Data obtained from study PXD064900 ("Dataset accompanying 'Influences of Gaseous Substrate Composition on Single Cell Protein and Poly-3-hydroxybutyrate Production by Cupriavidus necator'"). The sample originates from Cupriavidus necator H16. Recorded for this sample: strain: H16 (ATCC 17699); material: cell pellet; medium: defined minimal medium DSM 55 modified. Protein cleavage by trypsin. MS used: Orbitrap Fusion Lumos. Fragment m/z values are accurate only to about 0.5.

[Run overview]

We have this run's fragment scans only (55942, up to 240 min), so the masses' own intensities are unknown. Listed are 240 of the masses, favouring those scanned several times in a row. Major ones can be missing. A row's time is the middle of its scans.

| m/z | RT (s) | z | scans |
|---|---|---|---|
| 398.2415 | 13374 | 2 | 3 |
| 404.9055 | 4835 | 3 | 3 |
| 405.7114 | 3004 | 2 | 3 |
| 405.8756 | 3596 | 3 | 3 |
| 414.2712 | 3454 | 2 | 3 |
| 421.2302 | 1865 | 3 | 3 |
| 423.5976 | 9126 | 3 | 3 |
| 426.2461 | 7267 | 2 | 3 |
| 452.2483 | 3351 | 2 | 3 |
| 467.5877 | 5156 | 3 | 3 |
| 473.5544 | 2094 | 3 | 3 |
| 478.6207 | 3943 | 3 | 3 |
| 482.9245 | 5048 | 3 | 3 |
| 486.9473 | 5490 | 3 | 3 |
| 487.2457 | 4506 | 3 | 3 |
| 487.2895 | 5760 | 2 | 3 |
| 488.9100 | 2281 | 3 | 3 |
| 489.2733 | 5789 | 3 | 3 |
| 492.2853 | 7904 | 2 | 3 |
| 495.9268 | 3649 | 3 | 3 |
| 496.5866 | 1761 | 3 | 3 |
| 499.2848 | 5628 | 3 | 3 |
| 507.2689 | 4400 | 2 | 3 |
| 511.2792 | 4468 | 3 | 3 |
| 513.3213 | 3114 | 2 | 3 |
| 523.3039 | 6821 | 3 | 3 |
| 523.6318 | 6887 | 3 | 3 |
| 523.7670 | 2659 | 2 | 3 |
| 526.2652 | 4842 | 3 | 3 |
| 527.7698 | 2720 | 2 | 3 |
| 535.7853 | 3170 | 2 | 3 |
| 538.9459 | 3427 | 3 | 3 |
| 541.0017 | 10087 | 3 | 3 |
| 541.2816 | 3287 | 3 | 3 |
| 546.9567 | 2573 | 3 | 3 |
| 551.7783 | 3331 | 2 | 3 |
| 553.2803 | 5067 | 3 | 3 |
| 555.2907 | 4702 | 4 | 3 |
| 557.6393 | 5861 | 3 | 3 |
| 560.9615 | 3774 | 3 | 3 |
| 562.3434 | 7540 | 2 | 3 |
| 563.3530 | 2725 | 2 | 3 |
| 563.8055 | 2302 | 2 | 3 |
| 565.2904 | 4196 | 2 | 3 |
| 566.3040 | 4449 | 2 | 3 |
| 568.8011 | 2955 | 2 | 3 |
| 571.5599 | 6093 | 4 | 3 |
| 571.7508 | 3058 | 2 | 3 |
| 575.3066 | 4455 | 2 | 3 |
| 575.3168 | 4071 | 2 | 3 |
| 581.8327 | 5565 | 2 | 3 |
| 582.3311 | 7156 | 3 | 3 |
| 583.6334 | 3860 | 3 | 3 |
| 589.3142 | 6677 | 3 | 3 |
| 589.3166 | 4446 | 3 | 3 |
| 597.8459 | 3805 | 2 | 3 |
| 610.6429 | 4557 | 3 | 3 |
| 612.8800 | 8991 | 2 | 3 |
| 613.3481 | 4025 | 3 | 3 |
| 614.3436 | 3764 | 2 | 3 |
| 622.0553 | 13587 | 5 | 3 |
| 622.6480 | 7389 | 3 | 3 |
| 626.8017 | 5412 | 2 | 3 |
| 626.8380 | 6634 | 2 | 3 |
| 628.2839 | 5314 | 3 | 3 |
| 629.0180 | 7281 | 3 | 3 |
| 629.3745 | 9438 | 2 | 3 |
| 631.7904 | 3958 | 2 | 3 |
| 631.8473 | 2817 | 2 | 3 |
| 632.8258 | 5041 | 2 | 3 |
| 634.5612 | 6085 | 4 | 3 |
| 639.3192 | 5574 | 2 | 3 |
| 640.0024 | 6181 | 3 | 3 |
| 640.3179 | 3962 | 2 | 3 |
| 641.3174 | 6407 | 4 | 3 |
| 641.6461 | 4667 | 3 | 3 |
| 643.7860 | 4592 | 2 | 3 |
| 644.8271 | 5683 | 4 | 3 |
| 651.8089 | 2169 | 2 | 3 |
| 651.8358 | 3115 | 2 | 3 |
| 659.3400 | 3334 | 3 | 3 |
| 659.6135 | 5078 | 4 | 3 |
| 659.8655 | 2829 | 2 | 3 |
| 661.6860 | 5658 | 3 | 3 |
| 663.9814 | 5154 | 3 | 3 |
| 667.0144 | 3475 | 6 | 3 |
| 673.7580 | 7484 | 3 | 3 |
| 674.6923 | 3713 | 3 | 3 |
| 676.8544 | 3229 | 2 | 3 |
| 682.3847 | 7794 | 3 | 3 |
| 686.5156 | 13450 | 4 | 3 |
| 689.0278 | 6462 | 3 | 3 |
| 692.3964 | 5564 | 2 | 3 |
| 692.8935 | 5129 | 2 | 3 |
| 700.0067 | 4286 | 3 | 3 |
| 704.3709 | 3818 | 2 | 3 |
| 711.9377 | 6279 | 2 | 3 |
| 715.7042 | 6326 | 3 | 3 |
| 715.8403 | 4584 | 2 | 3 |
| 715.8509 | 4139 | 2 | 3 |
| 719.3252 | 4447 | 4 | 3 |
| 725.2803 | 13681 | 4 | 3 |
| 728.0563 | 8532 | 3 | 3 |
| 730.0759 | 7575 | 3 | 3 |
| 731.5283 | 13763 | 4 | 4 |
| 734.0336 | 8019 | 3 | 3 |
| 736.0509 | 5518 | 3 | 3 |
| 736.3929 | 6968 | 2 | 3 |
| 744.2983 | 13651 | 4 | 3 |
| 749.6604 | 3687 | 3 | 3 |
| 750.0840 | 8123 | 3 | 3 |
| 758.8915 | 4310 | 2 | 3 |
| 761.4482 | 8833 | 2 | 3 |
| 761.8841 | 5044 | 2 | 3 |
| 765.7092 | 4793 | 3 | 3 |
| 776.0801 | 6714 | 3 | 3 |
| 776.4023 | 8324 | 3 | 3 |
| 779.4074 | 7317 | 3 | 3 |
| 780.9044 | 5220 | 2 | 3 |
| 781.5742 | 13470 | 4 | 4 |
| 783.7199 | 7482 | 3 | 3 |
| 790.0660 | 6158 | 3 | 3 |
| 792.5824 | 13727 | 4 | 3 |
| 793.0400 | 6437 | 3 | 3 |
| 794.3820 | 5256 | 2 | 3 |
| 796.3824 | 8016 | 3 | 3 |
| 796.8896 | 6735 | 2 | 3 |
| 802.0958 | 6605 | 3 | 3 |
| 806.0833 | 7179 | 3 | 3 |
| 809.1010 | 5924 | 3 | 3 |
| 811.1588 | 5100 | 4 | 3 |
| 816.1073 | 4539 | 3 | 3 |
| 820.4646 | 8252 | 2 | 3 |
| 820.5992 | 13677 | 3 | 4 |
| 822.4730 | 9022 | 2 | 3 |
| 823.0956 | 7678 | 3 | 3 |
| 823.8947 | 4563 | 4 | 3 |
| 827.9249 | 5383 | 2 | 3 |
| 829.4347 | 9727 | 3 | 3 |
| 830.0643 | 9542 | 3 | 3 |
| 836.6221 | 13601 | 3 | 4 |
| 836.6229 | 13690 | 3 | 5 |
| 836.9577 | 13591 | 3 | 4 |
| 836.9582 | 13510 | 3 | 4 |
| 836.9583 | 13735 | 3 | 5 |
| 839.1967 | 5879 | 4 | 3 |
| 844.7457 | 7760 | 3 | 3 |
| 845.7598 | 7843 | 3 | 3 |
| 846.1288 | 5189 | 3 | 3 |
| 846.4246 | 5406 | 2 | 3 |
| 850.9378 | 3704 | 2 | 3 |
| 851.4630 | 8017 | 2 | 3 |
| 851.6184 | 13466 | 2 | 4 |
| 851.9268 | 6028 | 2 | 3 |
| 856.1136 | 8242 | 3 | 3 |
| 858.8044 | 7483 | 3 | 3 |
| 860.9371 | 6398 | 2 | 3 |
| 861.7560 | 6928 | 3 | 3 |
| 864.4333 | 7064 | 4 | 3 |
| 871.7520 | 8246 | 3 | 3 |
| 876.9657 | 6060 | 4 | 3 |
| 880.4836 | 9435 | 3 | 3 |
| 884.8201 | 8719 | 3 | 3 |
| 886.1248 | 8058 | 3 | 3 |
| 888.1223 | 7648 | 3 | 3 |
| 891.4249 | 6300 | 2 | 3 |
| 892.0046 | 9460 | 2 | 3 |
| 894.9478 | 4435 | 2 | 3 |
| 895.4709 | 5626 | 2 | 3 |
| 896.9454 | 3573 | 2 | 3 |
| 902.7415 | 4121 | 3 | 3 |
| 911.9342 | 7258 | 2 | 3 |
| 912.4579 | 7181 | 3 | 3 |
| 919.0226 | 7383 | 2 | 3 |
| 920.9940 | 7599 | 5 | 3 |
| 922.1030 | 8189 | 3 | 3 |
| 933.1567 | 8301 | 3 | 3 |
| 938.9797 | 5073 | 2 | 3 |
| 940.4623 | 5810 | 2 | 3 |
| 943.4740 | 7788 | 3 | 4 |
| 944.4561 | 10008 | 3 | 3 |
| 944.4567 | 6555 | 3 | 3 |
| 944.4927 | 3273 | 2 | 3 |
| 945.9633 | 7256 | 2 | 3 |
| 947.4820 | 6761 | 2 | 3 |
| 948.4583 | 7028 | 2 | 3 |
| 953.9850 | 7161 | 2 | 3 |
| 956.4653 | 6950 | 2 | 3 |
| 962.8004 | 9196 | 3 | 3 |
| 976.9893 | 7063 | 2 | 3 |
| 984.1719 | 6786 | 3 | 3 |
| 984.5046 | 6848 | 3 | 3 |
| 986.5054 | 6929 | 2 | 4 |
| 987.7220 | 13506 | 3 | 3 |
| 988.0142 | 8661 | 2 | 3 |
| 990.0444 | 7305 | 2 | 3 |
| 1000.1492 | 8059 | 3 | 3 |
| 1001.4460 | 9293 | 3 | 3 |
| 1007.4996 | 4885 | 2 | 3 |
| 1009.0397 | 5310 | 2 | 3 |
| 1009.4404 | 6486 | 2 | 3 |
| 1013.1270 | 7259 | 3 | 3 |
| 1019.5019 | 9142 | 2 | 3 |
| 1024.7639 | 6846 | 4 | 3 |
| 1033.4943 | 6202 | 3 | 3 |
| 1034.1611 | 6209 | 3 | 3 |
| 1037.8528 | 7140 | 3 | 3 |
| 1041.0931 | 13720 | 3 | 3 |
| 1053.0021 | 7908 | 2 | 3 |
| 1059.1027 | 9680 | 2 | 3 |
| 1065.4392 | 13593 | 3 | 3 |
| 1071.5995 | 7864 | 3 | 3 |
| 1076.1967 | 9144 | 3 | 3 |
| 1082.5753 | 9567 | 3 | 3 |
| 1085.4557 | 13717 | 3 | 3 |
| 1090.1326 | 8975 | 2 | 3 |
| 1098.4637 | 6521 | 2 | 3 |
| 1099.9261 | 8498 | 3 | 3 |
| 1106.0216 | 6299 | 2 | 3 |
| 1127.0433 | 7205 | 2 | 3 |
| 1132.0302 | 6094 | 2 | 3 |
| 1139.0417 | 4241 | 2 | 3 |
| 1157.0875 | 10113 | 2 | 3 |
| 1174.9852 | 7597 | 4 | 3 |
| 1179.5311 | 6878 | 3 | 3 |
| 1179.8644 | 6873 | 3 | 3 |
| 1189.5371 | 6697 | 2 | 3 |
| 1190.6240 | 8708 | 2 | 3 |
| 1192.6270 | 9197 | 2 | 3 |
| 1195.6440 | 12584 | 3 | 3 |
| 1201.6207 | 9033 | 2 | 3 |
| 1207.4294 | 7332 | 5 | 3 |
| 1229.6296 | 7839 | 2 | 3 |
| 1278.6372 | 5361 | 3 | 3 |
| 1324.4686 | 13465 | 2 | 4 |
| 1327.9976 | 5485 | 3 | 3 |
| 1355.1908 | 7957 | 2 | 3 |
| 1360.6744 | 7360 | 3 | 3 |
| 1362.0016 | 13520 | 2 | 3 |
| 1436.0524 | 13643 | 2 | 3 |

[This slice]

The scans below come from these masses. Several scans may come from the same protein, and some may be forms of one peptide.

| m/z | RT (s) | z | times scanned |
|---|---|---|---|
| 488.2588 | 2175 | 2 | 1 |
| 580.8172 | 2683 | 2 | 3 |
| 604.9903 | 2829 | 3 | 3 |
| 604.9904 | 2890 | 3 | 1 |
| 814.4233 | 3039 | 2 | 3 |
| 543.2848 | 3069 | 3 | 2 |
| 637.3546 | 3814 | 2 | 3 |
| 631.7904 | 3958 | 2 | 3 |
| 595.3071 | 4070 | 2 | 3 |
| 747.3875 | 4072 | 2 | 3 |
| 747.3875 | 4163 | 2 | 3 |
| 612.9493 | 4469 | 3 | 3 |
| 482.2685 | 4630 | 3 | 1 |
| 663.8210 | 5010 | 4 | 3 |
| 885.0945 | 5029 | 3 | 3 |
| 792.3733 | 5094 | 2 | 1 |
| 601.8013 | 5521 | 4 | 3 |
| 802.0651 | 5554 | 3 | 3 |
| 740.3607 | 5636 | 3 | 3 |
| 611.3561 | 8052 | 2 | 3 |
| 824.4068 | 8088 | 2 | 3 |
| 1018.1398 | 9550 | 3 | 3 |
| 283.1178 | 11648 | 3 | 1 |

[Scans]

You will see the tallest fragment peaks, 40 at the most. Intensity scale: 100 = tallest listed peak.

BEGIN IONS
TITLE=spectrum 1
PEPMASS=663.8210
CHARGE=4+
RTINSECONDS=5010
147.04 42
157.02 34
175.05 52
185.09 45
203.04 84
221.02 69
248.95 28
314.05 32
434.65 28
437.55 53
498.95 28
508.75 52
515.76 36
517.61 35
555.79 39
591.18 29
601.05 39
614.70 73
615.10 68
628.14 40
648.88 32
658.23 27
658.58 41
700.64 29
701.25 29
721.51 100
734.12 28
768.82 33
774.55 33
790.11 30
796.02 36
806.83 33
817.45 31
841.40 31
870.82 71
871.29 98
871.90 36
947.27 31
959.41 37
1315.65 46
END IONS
Annotated peaks:
- y1, 147.04
- a2, 175.05
- b2-H2O, 185.09
- b2, 203.04
- b3-H2O, 314.05
- y10 2+, 508.75
- y13 2+, 658.58
- y23 3+, 774.55
- y24 3+, 817.45
- y16 2+, 841.40
- y9 or b19 2+, 959.41
- y13, 1315.65
Rank 1: TTEGTPEKGAM[+15.9949]AFSPDGSHAYAALVK (high)

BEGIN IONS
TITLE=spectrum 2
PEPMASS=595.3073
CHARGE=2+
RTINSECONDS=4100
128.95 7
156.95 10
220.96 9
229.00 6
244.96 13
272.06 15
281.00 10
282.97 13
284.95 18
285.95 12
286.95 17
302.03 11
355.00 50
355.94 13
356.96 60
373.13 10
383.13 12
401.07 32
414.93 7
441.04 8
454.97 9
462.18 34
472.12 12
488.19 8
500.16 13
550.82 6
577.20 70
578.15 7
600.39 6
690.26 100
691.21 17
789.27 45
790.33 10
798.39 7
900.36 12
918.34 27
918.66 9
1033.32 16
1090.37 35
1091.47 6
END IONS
Annotated peaks:
- a2, 128.95
- b2, 156.95
- b3, 272.06
- a4, 373.13
- b4-H2O, 383.13
- b4, 401.07
- y4, 462.18
- a5, 472.12
- b5, 500.16
- y5, 577.20
- y5 isotope, 578.15
- y6, 690.26
- y6 isotope, 691.21
- y7, 789.27
- y7 isotope, 790.33
- y8-H2O, 900.36
- y8, 918.34
- y9, 1033.32
- y10, 1090.37
- y10 isotope, 1091.47
Rank 1: VGDEVLDTSVR (very high)

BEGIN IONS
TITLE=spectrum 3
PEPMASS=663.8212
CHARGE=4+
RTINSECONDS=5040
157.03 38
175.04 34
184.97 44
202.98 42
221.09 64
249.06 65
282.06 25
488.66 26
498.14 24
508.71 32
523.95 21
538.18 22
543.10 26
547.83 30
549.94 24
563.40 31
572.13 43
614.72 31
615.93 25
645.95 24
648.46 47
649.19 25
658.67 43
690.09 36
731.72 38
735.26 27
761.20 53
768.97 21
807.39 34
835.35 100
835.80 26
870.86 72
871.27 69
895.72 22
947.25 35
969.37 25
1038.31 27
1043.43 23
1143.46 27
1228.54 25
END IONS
Same precursor as scan 1. Shared peaks include that scan's b2, y10 2+ and y13 2+.
Annotated peaks:
- a2, 175.04
- b2, 202.98
- y14 3+, 488.66
- y10 2+, 508.71
- y13 2+, 658.67
- y14 2+, 731.72
- y7, 735.26
- b15 2+, 761.20
- y19 2+, 969.37
- y12, 1228.54
Rank 1: TTEGTPEKGAM[+15.9949]AFSPDGSHAYAALVK (high)

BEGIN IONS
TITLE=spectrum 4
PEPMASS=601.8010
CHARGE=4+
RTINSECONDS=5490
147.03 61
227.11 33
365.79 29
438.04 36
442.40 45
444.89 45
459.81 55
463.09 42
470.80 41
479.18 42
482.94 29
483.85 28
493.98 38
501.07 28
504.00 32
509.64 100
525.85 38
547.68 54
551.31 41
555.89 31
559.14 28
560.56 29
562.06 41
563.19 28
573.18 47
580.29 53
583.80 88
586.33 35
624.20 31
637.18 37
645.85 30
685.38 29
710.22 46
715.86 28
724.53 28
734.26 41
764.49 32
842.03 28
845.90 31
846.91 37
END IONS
Annotated peaks:
- y1, 147.03
- y4, 479.18
- y5, 580.29
- b6, 586.33
- y6, 637.18
- b7, 685.38
- y12 2+ or b13 2+, 710.22
Rank 1: GKIISSVGDERYLFSDGTGQM[+15.9949]K (high)

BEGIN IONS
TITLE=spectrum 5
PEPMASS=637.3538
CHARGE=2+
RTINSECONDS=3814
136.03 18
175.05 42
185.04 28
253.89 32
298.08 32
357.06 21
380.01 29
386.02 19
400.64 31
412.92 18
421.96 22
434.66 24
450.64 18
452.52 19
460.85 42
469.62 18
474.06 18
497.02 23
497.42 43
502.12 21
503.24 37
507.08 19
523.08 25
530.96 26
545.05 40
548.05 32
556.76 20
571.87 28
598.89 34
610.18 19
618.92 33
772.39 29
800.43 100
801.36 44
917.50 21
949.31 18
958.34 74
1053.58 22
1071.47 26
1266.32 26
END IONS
Annotated peaks:
- a2, 175.05
- b2-H2O, 185.04
- b3-H2O, 298.08
- y8 2+, 400.64
- b5, 474.06
- y5, 503.24
- y8, 800.43
- y8 isotope, 801.36
- y10, 958.34
- y11-H2O, 1053.58
- y11, 1071.47
Rank 1: TTLGTPLSPSATK (high)

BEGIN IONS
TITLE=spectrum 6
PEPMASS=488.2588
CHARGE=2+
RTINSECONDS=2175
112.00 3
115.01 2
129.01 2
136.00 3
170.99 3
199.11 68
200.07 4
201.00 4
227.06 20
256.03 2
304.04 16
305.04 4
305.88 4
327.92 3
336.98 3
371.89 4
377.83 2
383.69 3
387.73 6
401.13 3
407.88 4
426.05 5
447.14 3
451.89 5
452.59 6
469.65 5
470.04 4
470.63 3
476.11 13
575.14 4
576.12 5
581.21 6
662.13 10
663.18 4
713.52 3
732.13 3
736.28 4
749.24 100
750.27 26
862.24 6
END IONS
Annotated peaks:
- a2, 199.11
- b2, 227.06
- y2, 304.04
- b4, 401.13
- y4, 476.11
- y5, 575.14
- y6, 662.13
- y6 isotope, 663.18
- y7-NH3, 732.13
- y7, 749.24
- y7 isotope, 750.27
- y8, 862.24
Rank 1: IISSVGDER (very high)

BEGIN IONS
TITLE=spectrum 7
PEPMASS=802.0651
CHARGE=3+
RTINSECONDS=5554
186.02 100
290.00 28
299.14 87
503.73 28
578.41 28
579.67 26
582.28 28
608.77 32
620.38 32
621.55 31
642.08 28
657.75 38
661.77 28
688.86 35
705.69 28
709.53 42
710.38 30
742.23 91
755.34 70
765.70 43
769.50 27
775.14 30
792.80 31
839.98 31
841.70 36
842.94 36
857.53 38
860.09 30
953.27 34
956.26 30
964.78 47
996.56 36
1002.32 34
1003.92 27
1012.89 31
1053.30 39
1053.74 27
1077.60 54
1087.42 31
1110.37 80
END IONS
Annotated peaks:
- b2, 186.02
- b3, 299.14
- b19 3+, 661.77
- y12 2+ or b13 2+, 709.53
- b8, 742.23
- b9, 857.53
- y15 2+, 860.09
- y17 2+, 953.27
- y19 2+, 1053.30
- y20 2+, 1110.37
Rank 1: GKIISSVGDERYLFSDGTGQM[+15.9949]K (moderate) / GKIVSNVGHEHYLFSDGTGQMK (very low)
Different peptides fit this precursor.

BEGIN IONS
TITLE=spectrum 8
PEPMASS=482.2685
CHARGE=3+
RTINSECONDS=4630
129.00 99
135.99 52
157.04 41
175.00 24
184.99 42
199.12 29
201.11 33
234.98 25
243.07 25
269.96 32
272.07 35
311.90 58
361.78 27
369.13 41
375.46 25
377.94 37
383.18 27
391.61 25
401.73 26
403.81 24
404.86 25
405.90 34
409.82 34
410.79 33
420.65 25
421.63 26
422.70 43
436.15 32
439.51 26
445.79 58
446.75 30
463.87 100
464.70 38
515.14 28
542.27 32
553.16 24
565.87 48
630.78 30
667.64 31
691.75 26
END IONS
Annotated peaks: none made
Rank 1: unassigned

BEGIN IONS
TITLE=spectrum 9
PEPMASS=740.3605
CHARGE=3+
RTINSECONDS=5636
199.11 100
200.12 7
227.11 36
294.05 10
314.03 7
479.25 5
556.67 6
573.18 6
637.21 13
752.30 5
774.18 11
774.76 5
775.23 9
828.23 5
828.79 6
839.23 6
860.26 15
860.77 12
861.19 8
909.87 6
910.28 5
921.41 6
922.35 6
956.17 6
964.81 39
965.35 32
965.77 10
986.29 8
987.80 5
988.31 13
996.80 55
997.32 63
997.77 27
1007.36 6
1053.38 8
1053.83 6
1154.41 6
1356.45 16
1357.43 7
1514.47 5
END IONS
Annotated peaks:
- a2, 199.11
- b2, 227.11
- y2, 294.05
- b3, 314.03
- y6, 637.21
- y7, 752.30
- y13 2+, 774.18
- y8, 839.23
- y15 2+, 860.26
- y16 2+, 909.87
- y9, 986.29
- y18-H2O 2+, 987.80
- y18 2+, 997.32
- y19 2+, 1053.38
Rank 1: IISSVGDERYLFSDGTGQM[+15.9949]K (very high)

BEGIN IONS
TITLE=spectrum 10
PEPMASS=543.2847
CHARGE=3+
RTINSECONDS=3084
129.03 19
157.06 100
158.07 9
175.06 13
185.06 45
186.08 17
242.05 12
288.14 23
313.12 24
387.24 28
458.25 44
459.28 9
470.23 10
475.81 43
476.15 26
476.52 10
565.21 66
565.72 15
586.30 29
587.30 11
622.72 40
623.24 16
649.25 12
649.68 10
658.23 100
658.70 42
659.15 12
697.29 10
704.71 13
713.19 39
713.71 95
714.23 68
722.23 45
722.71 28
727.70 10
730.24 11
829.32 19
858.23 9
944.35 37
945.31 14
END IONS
Annotated peaks:
- a2 or y1-H2O, 157.06
- y1, 175.06
- b2, 185.06
- y2, 288.14
- b3, 313.12
- y3, 387.24
- y4, 458.25
- y4 isotope, 459.28
- y10 2+, 565.21
- y5, 586.30
- y5 isotope, 587.30
- y11 2+, 622.72
- y12-H2O 2+, 649.25
- y12 2+, 658.23
- y6-NH3, 697.29
- y6, 714.23
- y13 2+, 722.23
- b14 2+, 727.70
- y7, 829.32
- y8, 944.35
- y8 isotope, 945.31
Rank 1: ALQADGKDDQQAVLR (very high)

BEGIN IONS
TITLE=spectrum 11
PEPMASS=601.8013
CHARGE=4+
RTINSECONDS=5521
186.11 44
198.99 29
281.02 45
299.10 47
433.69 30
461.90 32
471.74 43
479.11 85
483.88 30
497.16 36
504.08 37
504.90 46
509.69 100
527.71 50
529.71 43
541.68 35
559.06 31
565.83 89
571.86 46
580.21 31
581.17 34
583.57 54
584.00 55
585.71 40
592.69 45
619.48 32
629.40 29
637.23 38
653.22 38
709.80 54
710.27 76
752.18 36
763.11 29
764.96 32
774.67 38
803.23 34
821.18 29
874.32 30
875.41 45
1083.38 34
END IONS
The same precursor as scan 4. Recurring here: that scan's y4, y5 and y6.
Annotated peaks:
- b2, 186.11
- b3, 299.10
- y4, 479.11
- b11 2+, 571.86
- y5, 580.21
- y6, 637.23
- b12 2+, 653.22
- y12 2+ or b13 2+, 709.80
- y7, 752.18
- y8-H2O, 821.18
Rank 1: GKIISSVGDERYLFSDGTGQM[+15.9949]K (high)

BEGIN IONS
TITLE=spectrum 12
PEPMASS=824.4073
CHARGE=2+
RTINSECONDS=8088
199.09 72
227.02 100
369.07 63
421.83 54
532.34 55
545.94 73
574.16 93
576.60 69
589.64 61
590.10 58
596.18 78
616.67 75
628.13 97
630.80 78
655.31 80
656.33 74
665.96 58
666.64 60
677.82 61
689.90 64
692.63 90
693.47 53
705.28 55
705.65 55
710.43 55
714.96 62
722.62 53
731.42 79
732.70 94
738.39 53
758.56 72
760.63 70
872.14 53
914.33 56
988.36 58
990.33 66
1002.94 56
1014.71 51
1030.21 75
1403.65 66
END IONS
Annotated peaks:
- a2, 199.09
- y2 or b2, 227.02
- y7, 628.13
Rank 1: LLGIDFTM[+15.9949]LSGEAGHA (low)

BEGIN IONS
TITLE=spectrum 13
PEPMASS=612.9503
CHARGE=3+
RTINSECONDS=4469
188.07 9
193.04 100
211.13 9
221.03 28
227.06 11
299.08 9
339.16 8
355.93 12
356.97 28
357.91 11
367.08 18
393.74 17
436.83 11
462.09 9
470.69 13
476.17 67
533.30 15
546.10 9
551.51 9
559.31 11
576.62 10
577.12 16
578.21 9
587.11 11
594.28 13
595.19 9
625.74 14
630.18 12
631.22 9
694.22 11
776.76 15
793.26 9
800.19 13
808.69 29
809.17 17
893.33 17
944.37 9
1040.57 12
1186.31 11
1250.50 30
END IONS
Annotated peaks:
- a2, 193.04
- b2, 221.03
- y4, 476.17
- y10 2+ or y5, 577.12
- b6, 587.11
- y11 2+, 625.74
- y12 2+, 694.22
- y15 2+, 808.69
- y8, 893.33
- b9, 944.37
- y11, 1250.50
Rank 1: GYGATHPLM[+15.9949]SNDTPFGR (high)

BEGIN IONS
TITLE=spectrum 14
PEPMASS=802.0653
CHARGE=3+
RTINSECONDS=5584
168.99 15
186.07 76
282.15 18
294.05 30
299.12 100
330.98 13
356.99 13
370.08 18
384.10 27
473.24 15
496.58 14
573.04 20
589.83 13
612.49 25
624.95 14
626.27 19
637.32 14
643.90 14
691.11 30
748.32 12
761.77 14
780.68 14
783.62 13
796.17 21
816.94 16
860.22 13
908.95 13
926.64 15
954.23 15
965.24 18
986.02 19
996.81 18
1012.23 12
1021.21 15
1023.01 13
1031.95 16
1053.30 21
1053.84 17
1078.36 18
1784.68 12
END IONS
Same neutral mass as scan 11, at another charge. Recurring here: that scan's b2, b3 and y6.
Annotated peaks:
- b2-NH3, 168.99
- b2, 186.07
- b3-NH3, 282.15
- y2, 294.05
- b3, 299.12
- y6, 637.32
- b14 2+, 783.62
- precursor-H2O 3+, 796.17
- y15 2+, 860.22
- y18 2+, 996.81
- y19 2+, 1053.30
Rank 1: GKIISSVGDERYLFSDGTGQM[+15.9949]K (high)

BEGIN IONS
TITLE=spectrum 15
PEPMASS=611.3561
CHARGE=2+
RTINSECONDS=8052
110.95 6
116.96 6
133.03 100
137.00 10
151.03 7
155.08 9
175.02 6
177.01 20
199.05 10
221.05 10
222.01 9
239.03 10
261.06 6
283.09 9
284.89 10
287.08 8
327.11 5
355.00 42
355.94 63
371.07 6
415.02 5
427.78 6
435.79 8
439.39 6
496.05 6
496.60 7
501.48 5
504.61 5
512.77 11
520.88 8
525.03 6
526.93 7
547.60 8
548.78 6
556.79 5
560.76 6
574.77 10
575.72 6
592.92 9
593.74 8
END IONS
Annotated peaks: none made
Rank 1: no reliable match

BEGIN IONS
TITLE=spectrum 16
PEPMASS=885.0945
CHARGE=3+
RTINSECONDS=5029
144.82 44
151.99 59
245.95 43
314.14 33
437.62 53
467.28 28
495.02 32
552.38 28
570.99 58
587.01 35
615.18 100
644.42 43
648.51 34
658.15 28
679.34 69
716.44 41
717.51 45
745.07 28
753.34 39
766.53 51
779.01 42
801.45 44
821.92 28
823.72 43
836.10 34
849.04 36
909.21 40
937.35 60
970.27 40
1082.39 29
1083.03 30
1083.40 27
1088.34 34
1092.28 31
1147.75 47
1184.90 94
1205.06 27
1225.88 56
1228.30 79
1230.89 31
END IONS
Annotated peaks:
- y2, 245.95
- b6, 587.01
- y13 2+, 658.15
- b25 3+, 836.10
- y21 2+, 1082.39
- b23 2+, 1147.75
- y24 2+, 1225.88
- y12, 1228.30
Rank 1: TTEGTPEKGAM[+15.9949]AFSPDGSHAYAALVK at M+1 (very low)

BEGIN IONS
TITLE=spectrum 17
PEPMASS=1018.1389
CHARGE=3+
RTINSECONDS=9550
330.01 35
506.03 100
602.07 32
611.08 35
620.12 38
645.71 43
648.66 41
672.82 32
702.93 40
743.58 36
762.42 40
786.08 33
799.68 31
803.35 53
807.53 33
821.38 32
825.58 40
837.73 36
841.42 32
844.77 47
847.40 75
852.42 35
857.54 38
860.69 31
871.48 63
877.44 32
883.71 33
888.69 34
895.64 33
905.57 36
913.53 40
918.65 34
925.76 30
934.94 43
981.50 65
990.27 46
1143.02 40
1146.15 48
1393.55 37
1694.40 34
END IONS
Annotated peaks:
- y4, 506.03
- y5, 620.12
- y7, 762.42
- b9 or y15 2+, 803.35
- y13, 1393.55
Rank 1: VASESSAGNLGAWSELVSEMGQVAANPDM[+15.9949]K at M+1 (low) / VASESSAGN[+0.9840]LGAWSELVSEMGQVAANPDM[+15.9949]K (very low)
The extra dalton could be deamidation or an isotope peak.

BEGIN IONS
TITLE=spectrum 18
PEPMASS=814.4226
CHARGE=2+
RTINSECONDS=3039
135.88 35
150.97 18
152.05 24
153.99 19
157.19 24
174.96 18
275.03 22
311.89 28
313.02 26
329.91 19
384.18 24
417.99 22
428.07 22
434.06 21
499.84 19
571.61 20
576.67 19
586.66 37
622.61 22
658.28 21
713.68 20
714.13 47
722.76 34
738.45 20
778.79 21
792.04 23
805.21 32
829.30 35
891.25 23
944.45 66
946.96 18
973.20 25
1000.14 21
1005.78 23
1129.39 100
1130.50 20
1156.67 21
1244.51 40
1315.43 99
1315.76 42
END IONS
The same neutral mass as scan 10, at another charge. Recurring here: scan 10's y1, y6, y7, y8, y11 2+ and y12 2+.
Annotated peaks:
- a2 or y1-H2O, 157.19
- y1, 174.96
- b4, 384.18
- y11 2+, 622.61
- y12 2+, 658.28
- y6, 714.13
- y13 2+, 722.76
- y14 2+, 778.79
- precursor-H2O 2+, 805.21
- y7, 829.30
- y8, 944.45
- y10, 1129.39
- y10 isotope, 1130.50
- y11, 1244.51
- y12, 1315.43
Rank 1: ALQADGKDDQQAVLR (very high)

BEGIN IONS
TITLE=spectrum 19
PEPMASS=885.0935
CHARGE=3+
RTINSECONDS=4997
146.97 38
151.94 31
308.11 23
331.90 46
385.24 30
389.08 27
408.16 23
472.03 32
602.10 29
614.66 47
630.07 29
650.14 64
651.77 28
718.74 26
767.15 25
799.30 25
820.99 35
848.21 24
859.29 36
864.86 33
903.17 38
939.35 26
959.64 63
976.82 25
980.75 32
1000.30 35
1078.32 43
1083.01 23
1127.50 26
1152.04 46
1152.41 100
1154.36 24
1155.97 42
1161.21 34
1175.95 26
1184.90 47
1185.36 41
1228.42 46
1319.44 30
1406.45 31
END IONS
Annotated peaks:
- y1, 146.97
- b3, 331.90
- b4, 389.08
- b5-H2O, 472.03
- y12 2+, 614.66
- y15 2+, 767.15
- b19 2+ or y9, 959.64
- y23 2+, 1161.21
- y12, 1228.42
Rank 1: TTEGTPEKGAM[+15.9949]AFSPDGSHAYAALVK at M+1 (very low)

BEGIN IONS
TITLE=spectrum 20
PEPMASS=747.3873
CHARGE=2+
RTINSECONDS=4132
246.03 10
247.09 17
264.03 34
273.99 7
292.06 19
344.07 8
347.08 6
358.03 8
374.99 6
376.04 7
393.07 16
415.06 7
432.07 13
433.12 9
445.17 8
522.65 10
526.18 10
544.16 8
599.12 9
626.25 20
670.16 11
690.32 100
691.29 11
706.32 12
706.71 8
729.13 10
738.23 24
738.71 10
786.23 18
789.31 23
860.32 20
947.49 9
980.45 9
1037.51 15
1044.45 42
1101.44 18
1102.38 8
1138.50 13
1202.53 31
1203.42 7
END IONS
Annotated peaks:
- y2, 246.03
- a2, 264.03
- b2-H2O, 273.99
- b2, 292.06
- y3, 347.08
- b3-H2O, 374.99
- b3-NH3, 376.04
- b3, 393.07
- b4-H2O, 432.07
- y10 2+, 522.65
- y6, 690.32
- y6 isotope, 691.29
- precursor-H2O 2+, 738.23
- b8-H2O, 786.23
- y7, 789.31
- y8, 860.32
- y9, 947.49
- y10, 1044.45
- y11, 1101.44
- y11 isotope, 1102.38
- y12, 1202.53
- y12 isotope, 1203.42
Rank 1: QYTGPSAVPVM[+15.9949]TVK (very high)

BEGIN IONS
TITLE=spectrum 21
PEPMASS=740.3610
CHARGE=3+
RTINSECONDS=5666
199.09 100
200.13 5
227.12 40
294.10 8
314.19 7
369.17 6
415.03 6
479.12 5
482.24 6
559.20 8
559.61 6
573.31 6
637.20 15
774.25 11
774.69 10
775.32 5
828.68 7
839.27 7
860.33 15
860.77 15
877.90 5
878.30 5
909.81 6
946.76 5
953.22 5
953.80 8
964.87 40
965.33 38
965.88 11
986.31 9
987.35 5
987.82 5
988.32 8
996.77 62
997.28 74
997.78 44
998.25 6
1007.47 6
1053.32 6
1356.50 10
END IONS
Same precursor as scan 9. Shared peaks include scan 9's y6, y8, y9, y13 2+, y15 2+, y16 2+, y18 2+ and y19 2+.
Annotated peaks:
- a2, 199.09
- b2, 227.12
- y2, 294.10
- b3, 314.19
- b5-H2O, 482.24
- y6, 637.20
- y13 2+, 774.25
- y8, 839.27
- y15 2+, 860.33
- y16 2+, 909.81
- y9, 986.31
- y9 isotope, 987.35
- y18 2+, 997.28
- y19 2+, 1053.32
Rank 1: IISSVGDERYLFSDGTGQM[+15.9949]K (very high)

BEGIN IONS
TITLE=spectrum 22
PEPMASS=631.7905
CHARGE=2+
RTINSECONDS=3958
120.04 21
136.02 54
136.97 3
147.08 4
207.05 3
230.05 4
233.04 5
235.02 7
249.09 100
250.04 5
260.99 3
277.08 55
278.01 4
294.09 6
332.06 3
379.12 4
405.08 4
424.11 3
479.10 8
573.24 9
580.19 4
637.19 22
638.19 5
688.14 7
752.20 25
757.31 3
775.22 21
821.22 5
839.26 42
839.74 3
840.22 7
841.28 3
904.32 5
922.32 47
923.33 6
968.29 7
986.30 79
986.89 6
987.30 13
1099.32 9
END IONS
Compared with scan 9, the neutral mass is about 956.49 Da lighter. Recurring here: scan 9's y2, y6, y7, y8 and y9.
Annotated peaks:
- imm F, 120.04
- y1, 147.08
- a2, 249.09
- b2, 277.08
- y2, 294.09
- y3-NH3, 405.08
- b3, 424.11
- y4, 479.10
- y5, 580.19
- y6, 637.19
- y6 isotope, 638.19
- y7, 752.20
- y8-H2O, 821.22
- y8, 839.26
- b8, 841.28
- y9-H2O, 968.29
- y9, 986.30
- y10 or b10-NH3, 1099.32
Rank 1: YLFSDGTGQM[+15.9949]K (very high)

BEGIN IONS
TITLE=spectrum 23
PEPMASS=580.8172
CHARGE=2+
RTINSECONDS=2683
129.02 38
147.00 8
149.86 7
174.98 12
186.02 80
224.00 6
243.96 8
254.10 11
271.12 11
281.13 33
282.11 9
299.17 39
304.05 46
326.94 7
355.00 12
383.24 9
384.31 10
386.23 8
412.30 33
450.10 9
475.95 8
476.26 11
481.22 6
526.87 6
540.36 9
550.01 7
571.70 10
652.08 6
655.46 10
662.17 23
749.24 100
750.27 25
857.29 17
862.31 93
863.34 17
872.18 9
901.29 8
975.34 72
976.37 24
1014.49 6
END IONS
Compared with scan 6, the neutral mass is about 185.12 Da heavier. Shared peaks include scan 6's y2, y4, y6, y7 and y8. Moved by the same mass: scan 6's b2 to 412.30 (b4 here).
Annotated peaks:
- y1, 174.98
- b2, 186.02
- a3, 271.12
- b3-H2O, 281.13
- b3, 299.17
- y2, 304.05
- b4, 412.30
- y4, 476.26
- b5-H2O, 481.22
- precursor-H2O 2+, 571.70
- y6, 662.17
- y7, 749.24
- y7 isotope, 750.27
- b9, 857.29
- y8, 862.31
- y8 isotope, 863.34
- y9, 975.34
- y9 isotope, 976.37
Rank 1: GKIISSVGDER (very high)

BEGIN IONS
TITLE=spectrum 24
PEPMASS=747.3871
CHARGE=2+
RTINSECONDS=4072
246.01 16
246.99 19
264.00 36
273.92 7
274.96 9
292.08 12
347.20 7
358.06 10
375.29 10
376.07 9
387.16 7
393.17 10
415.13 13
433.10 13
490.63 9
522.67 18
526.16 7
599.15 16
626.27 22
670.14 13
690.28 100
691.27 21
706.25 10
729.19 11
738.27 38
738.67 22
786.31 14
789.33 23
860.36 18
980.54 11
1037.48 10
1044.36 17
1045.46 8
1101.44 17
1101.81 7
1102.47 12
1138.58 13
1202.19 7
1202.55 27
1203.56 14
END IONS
The same precursor as scan 20. Recurring here: scan 20's y3, y6, y7, y8, y10, y10 2+, y11 and y12.
Annotated peaks:
- y2, 246.01
- a2, 264.00
- b2-H2O, 273.92
- b2-NH3, 274.96
- b2, 292.08
- y3, 347.20
- b3, 393.17
- b4-NH3, 433.10
- y10 2+, 522.67
- y6, 690.28
- y6 isotope, 691.27
- precursor-H2O 2+, 738.27
- b8-H2O, 786.31
- y7, 789.33
- y8, 860.36
- y10, 1044.36
- y10 isotope, 1045.46
- y11, 1101.44
- y12, 1202.55
- y12 isotope, 1203.56
Rank 1: QYTGPSAVPVM[+15.9949]TVK (very high)

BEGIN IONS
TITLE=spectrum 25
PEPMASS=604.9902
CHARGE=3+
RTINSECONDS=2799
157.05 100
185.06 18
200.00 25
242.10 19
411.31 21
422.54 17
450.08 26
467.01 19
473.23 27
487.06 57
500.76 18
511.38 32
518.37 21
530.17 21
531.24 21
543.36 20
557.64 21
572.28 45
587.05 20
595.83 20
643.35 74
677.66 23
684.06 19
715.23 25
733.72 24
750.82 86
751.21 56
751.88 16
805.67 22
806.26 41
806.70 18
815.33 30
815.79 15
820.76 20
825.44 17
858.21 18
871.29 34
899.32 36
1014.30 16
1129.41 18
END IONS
Compared with scan 10, this peptide measures about 185.12 Da heavier. The peaks in common include scan 10's b2. Shifted by that mass: that scan's y2 to 473.23 (y4 here), y3 to 572.28 (y5 here), y4 to 643.35 (y6 here), y6 to 899.32 (y8 here), y7 to 1014.30 (y9 here).
Annotated peaks:
- a2, 157.05
- b2, 185.06
- y8 2+, 450.08
- y4, 473.23
- y5, 572.28
- y6, 643.35
- b7, 684.06
- y13 2+, 715.23
- y14 2+, 750.82
- b15 2+, 805.67
- y15 2+, 815.33
- y16 2+, 871.29
- y8, 899.32
- y9, 1014.30
- y10, 1129.41
Rank 1: ALQADGKDDQQAVLRGK (very high)

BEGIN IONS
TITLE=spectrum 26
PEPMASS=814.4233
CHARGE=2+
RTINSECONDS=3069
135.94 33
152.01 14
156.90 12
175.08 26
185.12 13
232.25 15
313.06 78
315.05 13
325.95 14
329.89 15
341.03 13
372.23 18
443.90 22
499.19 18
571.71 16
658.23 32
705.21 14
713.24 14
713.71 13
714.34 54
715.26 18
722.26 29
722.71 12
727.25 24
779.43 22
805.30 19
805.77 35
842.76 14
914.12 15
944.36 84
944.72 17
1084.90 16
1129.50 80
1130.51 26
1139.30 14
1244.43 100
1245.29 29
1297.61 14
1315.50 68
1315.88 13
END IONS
The same neutral mass as scan 10, at another charge and at about the same time. Recurring here: that scan's b2, b3, b14 2+, y1, y6, y8, y12 2+ and y13 2+.
Annotated peaks:
- a2 or y1-H2O, 156.90
- y1, 175.08
- b2, 185.12
- b3, 313.06
- b5, 499.19
- y12 2+, 658.23
- y13-H2O 2+, 713.24
- y6, 714.34
- y6 isotope, 715.26
- y13 2+, 722.26
- b14 2+, 727.25
- precursor-H2O 2+, 805.77
- y8, 944.36
- y10, 1129.50
- y10 isotope, 1130.51
- y11, 1244.43
- y11 isotope, 1245.29
- y12-H2O, 1297.61
- y12, 1315.50
Rank 1: ALQADGKDDQQAVLR (very high)

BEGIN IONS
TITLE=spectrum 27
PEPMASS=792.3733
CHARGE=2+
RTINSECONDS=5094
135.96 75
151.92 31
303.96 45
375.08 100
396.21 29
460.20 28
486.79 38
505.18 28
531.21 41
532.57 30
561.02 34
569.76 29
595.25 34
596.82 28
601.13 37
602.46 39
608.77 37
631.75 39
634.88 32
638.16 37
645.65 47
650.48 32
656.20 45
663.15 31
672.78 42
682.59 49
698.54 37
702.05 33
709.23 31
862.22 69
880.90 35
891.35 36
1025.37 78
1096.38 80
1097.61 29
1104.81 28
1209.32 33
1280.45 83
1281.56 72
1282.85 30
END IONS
Annotated peaks:
- imm Y, 135.96
- b3, 303.96
- b4, 375.08
- y7 2+, 396.21
- a5, 460.20
- y5, 561.02
- y8, 862.22
- y9, 1025.37
- y10, 1096.38
- y11, 1209.32
- y12, 1280.45
- y12 isotope, 1281.56
Rank 1: M[+15.9949]GVALAYADDVDTAR (very high)

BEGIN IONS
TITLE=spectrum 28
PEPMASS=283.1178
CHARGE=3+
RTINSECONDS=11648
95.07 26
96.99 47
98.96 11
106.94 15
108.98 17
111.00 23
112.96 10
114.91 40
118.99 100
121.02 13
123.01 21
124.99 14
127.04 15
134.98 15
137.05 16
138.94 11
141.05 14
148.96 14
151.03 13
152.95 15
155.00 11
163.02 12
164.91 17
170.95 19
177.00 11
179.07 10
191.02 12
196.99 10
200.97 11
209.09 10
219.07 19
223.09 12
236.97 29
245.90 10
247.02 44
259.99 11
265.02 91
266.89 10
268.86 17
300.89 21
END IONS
Annotated peaks: none made
Rank 1: not identified

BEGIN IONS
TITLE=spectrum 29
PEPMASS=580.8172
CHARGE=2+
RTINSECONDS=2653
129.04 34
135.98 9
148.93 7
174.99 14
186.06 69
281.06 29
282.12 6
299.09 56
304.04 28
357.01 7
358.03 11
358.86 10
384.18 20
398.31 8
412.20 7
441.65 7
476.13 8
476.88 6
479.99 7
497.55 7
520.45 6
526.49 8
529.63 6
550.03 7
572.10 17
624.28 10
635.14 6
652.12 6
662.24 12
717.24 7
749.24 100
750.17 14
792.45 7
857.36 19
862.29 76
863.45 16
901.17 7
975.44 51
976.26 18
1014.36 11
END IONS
The same precursor as scan 23. The peaks in common include that scan's b9, y1, y2, y4, y6, y7, y8 and y9.
Annotated peaks:
- y1, 174.99
- b2, 186.06
- b3-H2O, 281.06
- b3, 299.09
- y2, 304.04
- a4, 384.18
- b4, 412.20
- y4, 476.13
- y6, 662.24
- y7, 749.24
- y7 isotope, 750.17
- b9, 857.36
- y8, 862.29
- y8 isotope, 863.45
- y9, 975.44
- y9 isotope, 976.26
Rank 1: GKIISSVGDER (very high)

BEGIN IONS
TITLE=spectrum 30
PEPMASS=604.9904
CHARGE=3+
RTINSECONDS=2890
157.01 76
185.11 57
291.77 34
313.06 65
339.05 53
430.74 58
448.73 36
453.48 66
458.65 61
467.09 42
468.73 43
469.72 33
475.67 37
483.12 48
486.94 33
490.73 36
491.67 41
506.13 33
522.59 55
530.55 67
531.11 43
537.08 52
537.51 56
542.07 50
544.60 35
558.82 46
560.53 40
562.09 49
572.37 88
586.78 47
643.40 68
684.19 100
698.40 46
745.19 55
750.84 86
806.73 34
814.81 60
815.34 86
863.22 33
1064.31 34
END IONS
The same precursor as scan 25, but 2 min later. Shared peaks include scan 25's b2, y5, y6, y14 2+ and y15 2+.
Annotated peaks:
- b2, 185.11
- y9 3+, 339.05
- y5, 572.37
- y6, 643.40
- y14 2+, 750.84
- y15 2+, 815.34
Rank 1: ALQADGKDDQQAVLRGK (high)

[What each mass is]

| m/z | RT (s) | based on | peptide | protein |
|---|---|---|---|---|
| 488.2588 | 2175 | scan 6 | IISSVGDER | NirD/YgiW/YdeI family stress tolerance protein (Q0K4S9) |
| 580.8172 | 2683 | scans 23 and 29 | GKIISSVGDER | NirD/YgiW/YdeI family stress tolerance protein (Q0K4S9) |
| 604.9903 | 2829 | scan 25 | ALQADGKDDQQAVLRGK | NirD/YgiW/YdeI family stress tolerance protein (Q0K4S9) |
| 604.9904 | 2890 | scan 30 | ALQADGKDDQQAVLRGK | NirD/YgiW/YdeI family stress tolerance protein (Q0K4S9) |
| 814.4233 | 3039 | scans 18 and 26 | ALQADGKDDQQAVLR | NirD/YgiW/YdeI family stress tolerance protein (Q0K4S9) |
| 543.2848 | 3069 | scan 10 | ALQADGKDDQQAVLR | NirD/YgiW/YdeI family stress tolerance protein (Q0K4S9) |
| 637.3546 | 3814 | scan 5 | TTLGTPLSPSATK | purT |
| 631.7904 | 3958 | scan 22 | YLFSDGTGQM[+15.9949]K | NirD/YgiW/YdeI family stress tolerance protein (Q0K4S9) |
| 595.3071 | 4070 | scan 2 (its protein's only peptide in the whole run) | VGDEVLDTSVR | atpH (rests on one peptide) |
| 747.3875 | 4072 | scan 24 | QYTGPSAVPVM[+15.9949]TVK | NirD/YgiW/YdeI family stress tolerance protein (Q0K4S9) |
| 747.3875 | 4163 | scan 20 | QYTGPSAVPVM[+15.9949]TVK | NirD/YgiW/YdeI family stress tolerance protein (Q0K4S9) |
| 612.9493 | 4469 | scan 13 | GYGATHPLM[+15.9949]SNDTPFGR | OmpA family protein (A0AAE5ZCC5) |
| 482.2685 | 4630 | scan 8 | not assigned | - |
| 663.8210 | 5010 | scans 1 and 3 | TTEGTPEKGAM[+15.9949]AFSPDGSHAYAALVK | OmpA family protein (A0AAE5ZCC5) |
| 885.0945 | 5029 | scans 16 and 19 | TTEGTPEKGAM[+15.9949]AFSPDGSHAYAALVK at M+1 (only a guess) | OmpA family protein (A0AAE5ZCC5), if the peptide is right |
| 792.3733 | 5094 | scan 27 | M[+15.9949]GVALAYADDVDTAR | purT |
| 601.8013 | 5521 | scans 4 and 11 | GKIISSVGDERYLFSDGTGQM[+15.9949]K | NirD/YgiW/YdeI family stress tolerance protein (Q0K4S9) |
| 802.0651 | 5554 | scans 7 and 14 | GKIISSVGDERYLFSDGTGQM[+15.9949]K | NirD/YgiW/YdeI family stress tolerance protein (Q0K4S9) |
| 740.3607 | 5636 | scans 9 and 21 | IISSVGDERYLFSDGTGQM[+15.9949]K | NirD/YgiW/YdeI family stress tolerance protein (Q0K4S9) |
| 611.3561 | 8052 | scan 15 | not assigned | - |
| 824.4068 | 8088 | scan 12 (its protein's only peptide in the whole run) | LLGIDFTM[+15.9949]LSGEAGHA (uncertain) | UPF0301 protein H16_A2916 (Q0K7M9), if the peptide is right (rests on one peptide) |
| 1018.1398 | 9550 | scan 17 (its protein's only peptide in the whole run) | VASESSAGNLGAWSELVSEMGQVAANPDM[+15.9949]K at M+1 (uncertain) | atpH, if the peptide is right (rests on one peptide) |
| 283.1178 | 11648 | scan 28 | not assigned | - |

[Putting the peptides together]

- Scans 1, 3 and 13: 2 peptides of OmpA family protein (E6A55_05010, A0AAE5ZCC5). These scans cover residues 278-303 and 429-445 of its 456 residues. Scans 16 and 19 may belong here too.
- Scans 4, 6, 9, 10, 11, 14, 18, 20, 21, 22, 23, 24, 25, 26, 29 and 30: 8 peptides of NirD/YgiW/YdeI family stress tolerance protein (H16_B0194, Q0K4S9). These scans cover residues 24-74 of its 118 residues. Scan 7 may belong here too.
- Scans 5 and 27: 2 peptides of Formate-dependent phosphoribosylglycinamide formyltransferase (purT, Q0KAH8). These scans cover residues 2-14 and 371-385 of its 401 residues.